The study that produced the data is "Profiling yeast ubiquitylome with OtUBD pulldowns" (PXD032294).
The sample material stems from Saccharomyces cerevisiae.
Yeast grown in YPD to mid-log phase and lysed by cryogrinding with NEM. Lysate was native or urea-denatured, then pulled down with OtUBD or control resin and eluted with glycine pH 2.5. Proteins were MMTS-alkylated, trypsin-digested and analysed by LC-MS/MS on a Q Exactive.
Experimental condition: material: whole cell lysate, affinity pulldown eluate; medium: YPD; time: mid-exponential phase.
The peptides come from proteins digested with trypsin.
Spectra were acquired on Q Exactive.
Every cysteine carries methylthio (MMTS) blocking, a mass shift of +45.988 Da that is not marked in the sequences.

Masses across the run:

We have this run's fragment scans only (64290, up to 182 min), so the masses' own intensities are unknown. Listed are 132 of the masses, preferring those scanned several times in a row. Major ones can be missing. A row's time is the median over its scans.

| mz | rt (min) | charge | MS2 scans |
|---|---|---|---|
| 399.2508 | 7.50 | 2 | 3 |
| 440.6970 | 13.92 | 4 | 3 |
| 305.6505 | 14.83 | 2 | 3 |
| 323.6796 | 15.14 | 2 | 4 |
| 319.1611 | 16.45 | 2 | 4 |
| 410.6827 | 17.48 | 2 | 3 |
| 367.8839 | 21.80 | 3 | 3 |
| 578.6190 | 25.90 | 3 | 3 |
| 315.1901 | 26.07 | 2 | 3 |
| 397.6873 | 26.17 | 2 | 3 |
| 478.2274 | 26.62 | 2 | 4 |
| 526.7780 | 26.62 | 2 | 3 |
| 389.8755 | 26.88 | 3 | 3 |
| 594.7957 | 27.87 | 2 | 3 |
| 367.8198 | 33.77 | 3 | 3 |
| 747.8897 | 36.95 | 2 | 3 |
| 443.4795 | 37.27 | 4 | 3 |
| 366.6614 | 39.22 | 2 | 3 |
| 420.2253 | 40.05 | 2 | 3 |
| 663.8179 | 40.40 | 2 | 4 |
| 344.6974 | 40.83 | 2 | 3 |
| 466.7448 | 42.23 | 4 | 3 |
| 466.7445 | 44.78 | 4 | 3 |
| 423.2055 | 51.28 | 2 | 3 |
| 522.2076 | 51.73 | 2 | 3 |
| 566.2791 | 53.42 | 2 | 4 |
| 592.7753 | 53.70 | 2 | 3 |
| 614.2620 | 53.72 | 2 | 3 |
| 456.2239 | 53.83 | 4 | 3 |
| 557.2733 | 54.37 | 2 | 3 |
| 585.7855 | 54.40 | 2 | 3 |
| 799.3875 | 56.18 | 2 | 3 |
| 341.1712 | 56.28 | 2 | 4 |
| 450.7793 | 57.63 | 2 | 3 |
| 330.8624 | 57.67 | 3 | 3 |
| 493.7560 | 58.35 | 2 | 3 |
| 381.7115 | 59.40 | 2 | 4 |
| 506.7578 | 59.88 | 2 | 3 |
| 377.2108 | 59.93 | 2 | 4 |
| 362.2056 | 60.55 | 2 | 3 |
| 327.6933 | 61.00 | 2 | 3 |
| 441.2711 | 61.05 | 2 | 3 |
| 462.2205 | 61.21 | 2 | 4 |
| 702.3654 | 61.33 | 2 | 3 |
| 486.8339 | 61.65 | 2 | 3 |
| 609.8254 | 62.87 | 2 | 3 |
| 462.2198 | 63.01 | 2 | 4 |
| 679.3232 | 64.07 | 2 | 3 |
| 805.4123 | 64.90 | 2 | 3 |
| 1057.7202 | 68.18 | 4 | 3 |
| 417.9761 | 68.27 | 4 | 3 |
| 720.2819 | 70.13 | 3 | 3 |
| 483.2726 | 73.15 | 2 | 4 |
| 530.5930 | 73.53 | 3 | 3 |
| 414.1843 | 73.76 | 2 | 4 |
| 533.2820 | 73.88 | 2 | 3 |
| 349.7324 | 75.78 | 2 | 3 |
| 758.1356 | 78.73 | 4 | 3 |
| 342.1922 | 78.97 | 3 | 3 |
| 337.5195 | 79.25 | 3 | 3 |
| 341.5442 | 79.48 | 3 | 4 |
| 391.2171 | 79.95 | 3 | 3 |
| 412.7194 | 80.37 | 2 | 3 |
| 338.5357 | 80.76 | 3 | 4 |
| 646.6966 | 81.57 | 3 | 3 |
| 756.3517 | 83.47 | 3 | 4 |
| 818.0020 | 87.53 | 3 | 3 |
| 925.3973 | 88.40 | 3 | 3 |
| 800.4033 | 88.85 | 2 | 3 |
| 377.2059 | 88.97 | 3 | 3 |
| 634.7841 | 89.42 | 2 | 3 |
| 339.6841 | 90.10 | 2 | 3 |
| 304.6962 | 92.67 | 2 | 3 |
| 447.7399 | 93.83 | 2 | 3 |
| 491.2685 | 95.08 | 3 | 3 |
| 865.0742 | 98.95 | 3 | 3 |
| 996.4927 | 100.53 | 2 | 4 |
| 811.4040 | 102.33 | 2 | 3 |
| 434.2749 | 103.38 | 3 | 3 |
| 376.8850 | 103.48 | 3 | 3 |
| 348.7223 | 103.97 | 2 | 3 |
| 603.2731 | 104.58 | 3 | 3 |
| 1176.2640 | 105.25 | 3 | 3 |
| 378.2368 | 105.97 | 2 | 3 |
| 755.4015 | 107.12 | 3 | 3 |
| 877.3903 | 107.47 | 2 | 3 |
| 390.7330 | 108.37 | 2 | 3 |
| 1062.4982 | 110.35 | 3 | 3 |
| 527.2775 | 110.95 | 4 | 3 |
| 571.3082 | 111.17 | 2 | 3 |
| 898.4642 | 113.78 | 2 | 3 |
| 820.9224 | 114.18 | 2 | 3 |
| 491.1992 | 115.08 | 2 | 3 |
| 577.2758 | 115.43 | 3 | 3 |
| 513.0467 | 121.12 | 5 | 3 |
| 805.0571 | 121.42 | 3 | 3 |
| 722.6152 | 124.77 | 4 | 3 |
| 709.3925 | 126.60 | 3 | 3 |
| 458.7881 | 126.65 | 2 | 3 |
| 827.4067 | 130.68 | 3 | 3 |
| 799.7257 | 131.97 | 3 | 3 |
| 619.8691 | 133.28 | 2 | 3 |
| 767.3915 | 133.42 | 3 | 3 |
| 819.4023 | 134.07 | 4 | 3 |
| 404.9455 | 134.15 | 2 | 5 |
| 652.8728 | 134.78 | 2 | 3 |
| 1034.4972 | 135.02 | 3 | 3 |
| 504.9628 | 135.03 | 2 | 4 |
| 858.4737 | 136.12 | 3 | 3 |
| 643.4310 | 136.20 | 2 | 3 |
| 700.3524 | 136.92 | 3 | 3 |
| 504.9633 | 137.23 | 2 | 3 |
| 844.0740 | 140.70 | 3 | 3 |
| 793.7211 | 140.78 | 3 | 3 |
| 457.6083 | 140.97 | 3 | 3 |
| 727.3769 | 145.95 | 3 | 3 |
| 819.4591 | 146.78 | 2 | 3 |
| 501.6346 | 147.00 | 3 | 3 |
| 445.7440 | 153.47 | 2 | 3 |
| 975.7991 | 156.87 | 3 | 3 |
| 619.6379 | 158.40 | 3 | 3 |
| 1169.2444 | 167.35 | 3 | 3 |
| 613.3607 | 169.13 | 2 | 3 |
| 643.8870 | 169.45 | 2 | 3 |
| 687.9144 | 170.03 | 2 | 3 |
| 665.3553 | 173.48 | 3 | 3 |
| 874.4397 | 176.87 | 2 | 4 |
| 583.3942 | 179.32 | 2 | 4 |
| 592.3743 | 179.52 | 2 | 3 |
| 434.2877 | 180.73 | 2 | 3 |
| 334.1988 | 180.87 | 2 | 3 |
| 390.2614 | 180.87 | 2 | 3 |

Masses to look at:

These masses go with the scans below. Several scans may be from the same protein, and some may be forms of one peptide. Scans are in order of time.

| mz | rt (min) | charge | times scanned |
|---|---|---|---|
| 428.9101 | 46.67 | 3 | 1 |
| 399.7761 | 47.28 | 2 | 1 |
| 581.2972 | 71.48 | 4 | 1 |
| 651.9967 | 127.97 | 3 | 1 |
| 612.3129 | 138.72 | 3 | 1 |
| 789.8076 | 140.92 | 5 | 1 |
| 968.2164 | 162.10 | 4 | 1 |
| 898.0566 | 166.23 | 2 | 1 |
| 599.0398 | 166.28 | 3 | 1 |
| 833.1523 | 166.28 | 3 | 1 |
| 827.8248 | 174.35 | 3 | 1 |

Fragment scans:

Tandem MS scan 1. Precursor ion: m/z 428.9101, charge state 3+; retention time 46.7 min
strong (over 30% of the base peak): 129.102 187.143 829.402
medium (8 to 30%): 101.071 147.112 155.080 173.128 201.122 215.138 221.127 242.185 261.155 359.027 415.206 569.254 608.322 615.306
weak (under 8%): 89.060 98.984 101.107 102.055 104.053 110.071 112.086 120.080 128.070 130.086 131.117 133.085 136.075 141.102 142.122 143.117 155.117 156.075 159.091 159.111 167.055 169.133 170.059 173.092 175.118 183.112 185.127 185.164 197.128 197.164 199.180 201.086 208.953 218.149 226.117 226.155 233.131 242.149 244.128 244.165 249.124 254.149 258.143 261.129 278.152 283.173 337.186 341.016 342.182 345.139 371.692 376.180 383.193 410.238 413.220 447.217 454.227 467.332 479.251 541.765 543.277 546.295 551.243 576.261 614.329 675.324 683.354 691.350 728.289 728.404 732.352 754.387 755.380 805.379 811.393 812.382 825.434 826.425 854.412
Proposed peptide: TILKPGVEAN[Deamidated]NK (highly likely, 95%)
From: Transketolase 1 (TKL1, P23254)
Fragment annotation:
  101.107 immonium K
  102.055 immonium E
  129.102 y1-H2O
  130.086 y1-NH3
  147.112 y1
  187.143 a2
  197.128 b2-H2O
  215.138 b2
  244.128 y2-NH3
  254.149 int. PGV
  261.155 y2
  283.173 int. KPG
  376.180 y3
  383.193 int. PGVE
  415.206 y8++
  447.217 y4
  454.227 int. PGVEA
  479.251 y9++
  569.254 int. PGVEAN[Deamidated]
  576.261 y5
  675.324 y6
  732.352 y7
  811.393 y8-H2O
  812.382 y8-NH3
  829.402 y8

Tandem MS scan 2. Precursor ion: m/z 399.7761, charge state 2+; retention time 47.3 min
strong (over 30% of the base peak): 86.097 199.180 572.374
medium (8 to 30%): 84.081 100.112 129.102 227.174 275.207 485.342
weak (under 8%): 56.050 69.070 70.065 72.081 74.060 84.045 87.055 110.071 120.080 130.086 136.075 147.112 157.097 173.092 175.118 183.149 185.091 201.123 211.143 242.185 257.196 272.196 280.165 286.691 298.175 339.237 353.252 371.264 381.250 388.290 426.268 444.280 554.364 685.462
Proposed peptide: LISPLKK (almost certain, 99%)
From: Transketolase 1 (TKL1, P23254)
Fragment annotation:
  70.065 immonium P
  84.081 immonium K-NH3
  86.097 immonium L/I
  129.102 y1-H2O
  130.086 y1-NH3
  147.112 y1
  157.097 int. SP-CO
  183.149 int. PL-CO
  185.091 int. SP
  199.180 a2
  201.123 int. IS
  211.143 int. PL
  227.174 b2
  242.185 int. LK
  257.196 y2-H2O
  275.207 y2
  280.165 int. ISP-H2O
  286.691 y5++
  298.175 int. ISP
  339.237 int. PLK
  371.264 y3-NH3
  388.290 y3
  426.268 int. SPLK
  485.342 y4
  554.364 y5-H2O
  572.374 y5
  685.462 y6

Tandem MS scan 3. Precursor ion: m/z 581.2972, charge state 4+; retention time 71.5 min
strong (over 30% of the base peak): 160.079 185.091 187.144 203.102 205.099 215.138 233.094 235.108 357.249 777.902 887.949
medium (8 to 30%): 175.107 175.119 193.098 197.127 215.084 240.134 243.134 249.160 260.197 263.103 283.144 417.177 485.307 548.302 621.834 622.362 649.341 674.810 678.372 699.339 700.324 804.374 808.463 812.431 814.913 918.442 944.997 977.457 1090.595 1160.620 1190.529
Proposed peptide: MTTTIGYGSLHAGSHSVHGAPLK (highly likely, 90%)
From: Transketolase 1 (TKL1, P23254)
Fragment annotation:
  205.099 a2
  215.084 b2-H2O
  233.094 b2
  260.197 y2
  357.249 y3
  417.177 b4-H2O
  485.307 y5
  622.362 y6
  649.341 y13++
  777.902 y16++
  808.463 y8
  887.949 y18++
  1160.620 y12

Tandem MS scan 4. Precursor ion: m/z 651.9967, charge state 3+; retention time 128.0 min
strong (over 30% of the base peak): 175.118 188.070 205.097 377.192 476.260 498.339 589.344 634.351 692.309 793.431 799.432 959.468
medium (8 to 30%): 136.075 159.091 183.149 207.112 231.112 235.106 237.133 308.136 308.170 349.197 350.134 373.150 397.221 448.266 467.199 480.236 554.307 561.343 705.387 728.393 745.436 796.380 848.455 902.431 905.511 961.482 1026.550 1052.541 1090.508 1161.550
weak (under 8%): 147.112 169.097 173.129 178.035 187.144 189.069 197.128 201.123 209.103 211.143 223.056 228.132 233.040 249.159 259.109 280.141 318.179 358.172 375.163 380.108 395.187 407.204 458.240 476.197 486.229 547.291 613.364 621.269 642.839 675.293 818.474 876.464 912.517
Proposed peptide: ANSGHPGAPLGMAPAAHVLW (almost certain, 99%)
From: Transketolase 1 (TKL1, P23254)
Fragment annotation:
  159.091 immonium W
  205.097 y1
  280.141 int. AAH
  308.170 int. AHV
  318.179 y2
  377.192 int. PAAH
  395.187 b9++
  397.221 y7++
  467.199 b5
  476.260 int. PAAHV
  480.236 b11++
  554.307 y4
  589.344 int. PAAHVL
  621.269 b7
  692.309 b8
  793.431 y7
  959.468 b11
  1052.541 y10
  1090.508 b12
  1161.550 b13

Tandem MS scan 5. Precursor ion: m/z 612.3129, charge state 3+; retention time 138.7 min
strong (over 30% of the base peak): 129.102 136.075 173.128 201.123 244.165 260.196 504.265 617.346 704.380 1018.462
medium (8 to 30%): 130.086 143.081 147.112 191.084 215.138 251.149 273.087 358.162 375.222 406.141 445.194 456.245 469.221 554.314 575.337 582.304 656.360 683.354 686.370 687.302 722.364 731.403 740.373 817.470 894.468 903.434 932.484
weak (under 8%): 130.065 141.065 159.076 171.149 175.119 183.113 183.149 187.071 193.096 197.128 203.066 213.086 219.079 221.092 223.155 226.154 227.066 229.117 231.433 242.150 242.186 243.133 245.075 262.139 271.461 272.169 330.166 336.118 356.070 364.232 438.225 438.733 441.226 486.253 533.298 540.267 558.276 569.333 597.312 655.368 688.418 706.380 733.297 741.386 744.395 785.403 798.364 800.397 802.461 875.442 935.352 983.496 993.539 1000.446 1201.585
Proposed peptide: SMLHLTGYDLSIEDLK (almost certain, 99%)
From: Transketolase 1 (TKL1, P23254)
Fragment annotation:
  129.102 y1-H2O
  130.086 y1-NH3
  136.075 immonium Y
  141.065 int. TG-H2O
  147.112 y1
  159.076 int. TG
  173.128 int. LS-CO
  183.113 int. LS-H2O
  191.084 a2
  193.096 int. GY-CO
  197.128 int. LT-H2O
  201.123 int. LS
  215.138 int. LT
  219.079 b2
  221.092 int. GY
  223.155 int. LH-CO
  227.066 int. ED-H2O
  229.117 int. DL
  242.186 y2-H2O
  243.133 int. IE
  245.075 int. ED
  251.149 int. LH
  260.196 y2
  330.166 int. SIE
  336.118 int. GYD
  358.162 int. IED
  364.232 int. LHL
  375.222 y3
  441.226 a4
  445.194 int. SIED
  469.221 b4
  486.253 y4-H2O
  504.265 y4
  554.314 a5
  582.304 b5
  617.346 y5
  683.354 b6
  686.370 y6-H2O
  704.380 y6
  722.364 b7-H2O
  740.373 b7
  817.470 y7
  875.442 a8
  903.434 b8
  932.484 y8
  1000.446 b9-H2O
  1018.462 b9

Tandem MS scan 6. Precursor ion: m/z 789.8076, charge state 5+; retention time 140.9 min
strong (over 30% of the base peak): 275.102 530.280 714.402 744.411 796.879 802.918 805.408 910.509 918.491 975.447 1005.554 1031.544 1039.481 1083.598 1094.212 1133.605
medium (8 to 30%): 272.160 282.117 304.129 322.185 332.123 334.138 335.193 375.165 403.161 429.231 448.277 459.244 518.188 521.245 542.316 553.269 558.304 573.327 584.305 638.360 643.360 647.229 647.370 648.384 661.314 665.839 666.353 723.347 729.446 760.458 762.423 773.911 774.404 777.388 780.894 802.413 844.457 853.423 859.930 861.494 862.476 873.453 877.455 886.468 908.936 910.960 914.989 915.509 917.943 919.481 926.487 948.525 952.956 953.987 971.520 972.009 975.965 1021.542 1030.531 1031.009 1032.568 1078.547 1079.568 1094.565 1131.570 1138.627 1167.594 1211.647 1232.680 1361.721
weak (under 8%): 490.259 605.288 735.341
Proposed peptide: LSALSGHPVIWVATHDSIGVGEDGPTHQPIETLAHFR (almost certain, 99%)
From: Transketolase 1 (TKL1, P23254)
Fragment annotation:
  272.160 b3
  282.117 int. SGH
  322.185 y2
  459.244 y3
  530.280 y4
  638.360 a7
  643.360 y5
  665.839 y11-H2O++
  666.353 b7
  744.411 y6
  773.911 y13++
  802.413 y14++
  802.918 y14++ isotope
  844.457 b9-H2O
  859.930 y15++
  862.476 b9
  873.453 y7
  877.455 b17-H2O++
  886.468 b17++
  952.956 y17++
  971.520 b19++
  1031.009 y19++
  1078.547 y20-H2O++
  1083.598 y9
  1211.647 y10

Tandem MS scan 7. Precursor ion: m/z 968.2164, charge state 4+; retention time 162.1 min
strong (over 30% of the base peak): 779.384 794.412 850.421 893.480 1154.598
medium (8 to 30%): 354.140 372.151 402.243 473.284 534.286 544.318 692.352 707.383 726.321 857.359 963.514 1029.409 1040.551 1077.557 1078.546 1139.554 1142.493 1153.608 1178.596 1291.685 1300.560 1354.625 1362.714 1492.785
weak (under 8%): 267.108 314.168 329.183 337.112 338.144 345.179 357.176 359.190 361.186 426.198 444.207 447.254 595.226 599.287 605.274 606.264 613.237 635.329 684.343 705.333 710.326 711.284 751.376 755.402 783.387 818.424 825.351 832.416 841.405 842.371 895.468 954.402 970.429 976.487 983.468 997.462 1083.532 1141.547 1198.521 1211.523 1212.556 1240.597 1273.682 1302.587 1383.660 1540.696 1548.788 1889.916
Proposed peptide: EHAM[Oxidation]GAIMN[Deamidated]GISAFGANYKPYGGTFLNFVSYAAGAVR (highly likely, 85%); else anything else (less likely, 15%)
From: Transketolase 1 (TKL1, P23254)
Fragment annotation:
  267.108 b2
  329.183 int. GISA
  338.144 b3
  361.186 int. NFV
  402.243 y4
  473.284 y5
  544.318 y6
  595.226 b6-H2O
  606.264 b12-H2O++
  613.237 b6
  707.383 y7
  726.321 b7
  794.412 y8
  857.359 b8
  893.480 y9
  1029.409 b10
  1040.551 y10
  1139.554 y21-NH3++
  1142.493 b11
  1154.598 y11
  1211.523 b12-H2O
  1300.560 b13

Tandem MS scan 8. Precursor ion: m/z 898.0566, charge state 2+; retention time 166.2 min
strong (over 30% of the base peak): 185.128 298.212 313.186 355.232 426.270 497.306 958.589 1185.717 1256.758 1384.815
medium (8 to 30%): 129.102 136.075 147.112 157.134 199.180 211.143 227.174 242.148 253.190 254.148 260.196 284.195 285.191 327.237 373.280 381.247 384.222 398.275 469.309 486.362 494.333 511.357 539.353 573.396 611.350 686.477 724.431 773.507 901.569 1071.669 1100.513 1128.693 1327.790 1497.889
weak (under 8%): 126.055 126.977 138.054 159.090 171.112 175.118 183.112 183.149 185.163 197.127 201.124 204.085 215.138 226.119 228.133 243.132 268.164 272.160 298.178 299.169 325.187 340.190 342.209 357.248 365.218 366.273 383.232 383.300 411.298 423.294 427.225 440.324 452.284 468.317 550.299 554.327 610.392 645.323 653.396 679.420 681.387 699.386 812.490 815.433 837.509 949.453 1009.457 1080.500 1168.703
Proposed peptide: IAILGAAGGIGQSLSLLLK (almost certain, 99%)
From: Malate dehydrogenase, cytoplasmic (MDH2, P22133)
Fragment annotation:
  129.102 y1-H2O
  147.112 y1
  157.134 a2
  171.112 int. LG
  183.112 int. SL-H2O
  185.128 b2
  199.180 int. IL-CO
  201.124 int. SL
  227.174 int. IL
  228.133 int. GGI
  242.148 int. LGA
  260.196 y2
  284.195 int. ILG
  298.212 b3
  299.169 int. IGQ
  313.186 int. LGAA
  355.232 int. AILG
  373.280 y3
  383.300 a4
  411.298 b4
  440.324 a5
  468.317 b5
  486.362 y4
  511.357 a6
  539.353 b6
  573.396 y5
  610.392 b7
  686.477 y6
  724.431 b9
  773.507 y7
  837.509 b10
  901.569 y8
  958.589 y9
  1071.669 y10
  1128.693 y11
  1168.703 y12-NH3
  1185.717 y12
  1256.758 y13
  1327.790 y14
  1384.815 y15
  1497.889 y16

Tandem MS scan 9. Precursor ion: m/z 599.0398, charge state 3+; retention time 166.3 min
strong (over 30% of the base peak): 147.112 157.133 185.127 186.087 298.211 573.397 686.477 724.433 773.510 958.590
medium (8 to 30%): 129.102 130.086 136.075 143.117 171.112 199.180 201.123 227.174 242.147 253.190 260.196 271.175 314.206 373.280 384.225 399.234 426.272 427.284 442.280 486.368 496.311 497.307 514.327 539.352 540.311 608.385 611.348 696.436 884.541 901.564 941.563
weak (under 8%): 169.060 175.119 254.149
Same neutral mass as scan 8, at another charge and at about the same time. Recurring here: scan 8's y2, y3, y4, y5, y6, y7, y8 and y9.
Proposed peptide: IAILGAAGGIGQSLSLLLK (almost certain, 99%)
From: Malate dehydrogenase, cytoplasmic (MDH2, P22133)
Fragment annotation:
  129.102 y1-H2O
  130.086 y1-NH3
  143.117 int. LG-CO
  147.112 y1
  157.133 a2
  171.112 int. LG
  185.127 b2
  186.087 int. GQ
  199.180 int. IL-CO
  201.123 int. SL
  227.174 int. IL
  242.147 int. LGA
  260.196 y2
  298.211 b3
  314.206 int. LSL
  373.280 y3
  442.280 y8-H2O++
  486.368 y4
  539.352 b6
  573.397 y5
  686.477 y6
  696.436 a9
  724.433 b9
  773.510 y7
  884.541 y8-NH3
  901.564 y8
  941.563 y9-NH3
  958.590 y9

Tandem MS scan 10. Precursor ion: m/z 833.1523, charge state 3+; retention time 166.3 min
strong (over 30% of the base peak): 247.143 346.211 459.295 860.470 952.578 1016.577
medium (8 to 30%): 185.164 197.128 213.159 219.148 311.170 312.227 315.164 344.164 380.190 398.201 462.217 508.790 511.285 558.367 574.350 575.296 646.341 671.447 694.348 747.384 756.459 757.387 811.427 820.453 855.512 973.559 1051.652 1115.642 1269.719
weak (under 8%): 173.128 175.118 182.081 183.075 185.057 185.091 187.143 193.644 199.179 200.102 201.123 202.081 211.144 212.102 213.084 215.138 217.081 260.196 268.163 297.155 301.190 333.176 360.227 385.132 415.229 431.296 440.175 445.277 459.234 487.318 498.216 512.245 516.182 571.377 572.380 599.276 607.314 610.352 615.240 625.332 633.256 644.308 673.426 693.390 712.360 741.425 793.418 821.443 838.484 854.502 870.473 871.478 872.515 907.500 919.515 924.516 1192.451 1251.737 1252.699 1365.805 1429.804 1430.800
Proposed peptide: VFVLVISNPVNSLVPVM[Oxidation]VSNILK (almost certain, 99%)
From: Malate dehydrogenase, cytoplasmic (MDH2, P22133)
Fragment annotation:
  173.128 int. IS-CO
  185.164 int. VL-CO
  187.143 y3++
  197.128 int. PV
  201.123 int. IS
  202.081 int. SN
  212.102 int. NP
  213.159 int. VL
  219.148 a2
  247.143 b2
  260.196 y2
  297.155 int. ISN-H2O
  311.170 int. NPV
  312.227 int. VLV
  315.164 int. ISN
  344.164 int. PVM[Oxidation]
  346.211 b3
  360.227 int. FVL
  398.201 int. SNPV
  459.295 b4
  487.318 y4
  508.790 y9++
  511.285 int. PVNSL
  558.367 b5
  574.350 y5
  610.352 int. PVNSLV
  644.308 int. PVM[Oxidation]VSN
  671.447 b6
  673.426 y6
  756.459 y7-CH4SO
  820.453 y7
  838.484 y16-CH4SO++
  854.502 b8-H2O
  870.473 y16++
  872.515 b8
  919.515 y8
  952.578 y9-CH4SO
  1016.577 y9
  1051.652 y10-CH4SO
  1115.642 y10
  1252.699 b12-NH3
  1269.719 b12
  1365.805 y13-CH4SO
  1429.804 y13
  1430.800 y13 isotope

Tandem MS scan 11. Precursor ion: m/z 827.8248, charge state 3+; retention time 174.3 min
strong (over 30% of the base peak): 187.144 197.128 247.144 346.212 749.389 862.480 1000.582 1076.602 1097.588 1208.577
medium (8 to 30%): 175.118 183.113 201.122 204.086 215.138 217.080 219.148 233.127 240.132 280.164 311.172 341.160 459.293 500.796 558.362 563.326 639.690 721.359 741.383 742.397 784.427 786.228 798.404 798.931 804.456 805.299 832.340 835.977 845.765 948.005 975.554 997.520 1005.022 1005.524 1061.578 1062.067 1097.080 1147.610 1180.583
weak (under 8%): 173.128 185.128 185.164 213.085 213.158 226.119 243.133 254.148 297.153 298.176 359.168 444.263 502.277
Against scan 10, the neutral mass is about 15.98 Da lighter. The peaks in common include scan 10's b2, b3, b4, b5 and y3++. Moved by the same mass, divided by the ion's charge: scan 10's y7 to 804.456, y9 to 1000.582, y9++ to 500.796, y16++ to 862.480.
Proposed peptide: VFVLVISNPVNSLVPVMVSNILK (highly likely, 90%)
From: Malate dehydrogenase, cytoplasmic (MDH2, P22133)
Fragment annotation:
  187.144 y3++
  219.148 a2
  247.144 b2
  311.172 int. NPV
  346.212 b3
  459.293 b4
  500.796 y9++
  558.362 b5
  804.456 y7
  862.480 y16++
  1000.582 y9

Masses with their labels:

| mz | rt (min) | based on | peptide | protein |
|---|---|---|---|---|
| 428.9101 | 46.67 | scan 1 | TILKPGVEAN[Deamidated]NK | TKL1 |
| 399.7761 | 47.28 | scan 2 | LISPLKK | TKL1 |
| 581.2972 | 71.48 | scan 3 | MTTTIGYGSLHAGSHSVHGAPLK | TKL1 |
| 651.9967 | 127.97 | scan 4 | ANSGHPGAPLGMAPAAHVLW | TKL1 |
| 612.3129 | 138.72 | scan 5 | SMLHLTGYDLSIEDLK | TKL1 |
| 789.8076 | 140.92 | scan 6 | LSALSGHPVIWVATHDSIGVGEDGPTHQPIETLAHFR | TKL1 |
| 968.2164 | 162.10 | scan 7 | EHAM[Oxidation]GAIMN[Deamidated]GISAFGANYKPYGGTFLNFVSYAAGAVR | TKL1 |
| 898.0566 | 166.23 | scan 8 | IAILGAAGGIGQSLSLLLK | MDH2 |
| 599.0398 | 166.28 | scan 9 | IAILGAAGGIGQSLSLLLK | MDH2 |
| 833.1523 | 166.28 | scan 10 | VFVLVISNPVNSLVPVM[Oxidation]VSNILK | MDH2 |
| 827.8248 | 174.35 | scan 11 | VFVLVISNPVNSLVPVMVSNILK | MDH2 |

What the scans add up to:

- Scans 1, 2, 3, 4, 5, 6 and 7: 7 peptides of Transketolase 1 (TKL1, P23254). These scans cover residues 26-45, 76-91, 246-268, 300-311, 418-491 and 672-678 of its 680 residues.
- Scans 8, 9, 10 and 11: 2 peptides of Malate dehydrogenase, cytoplasmic (MDH2, P22133). These scans cover residues 16-34 and 139-161 of its 377 residues.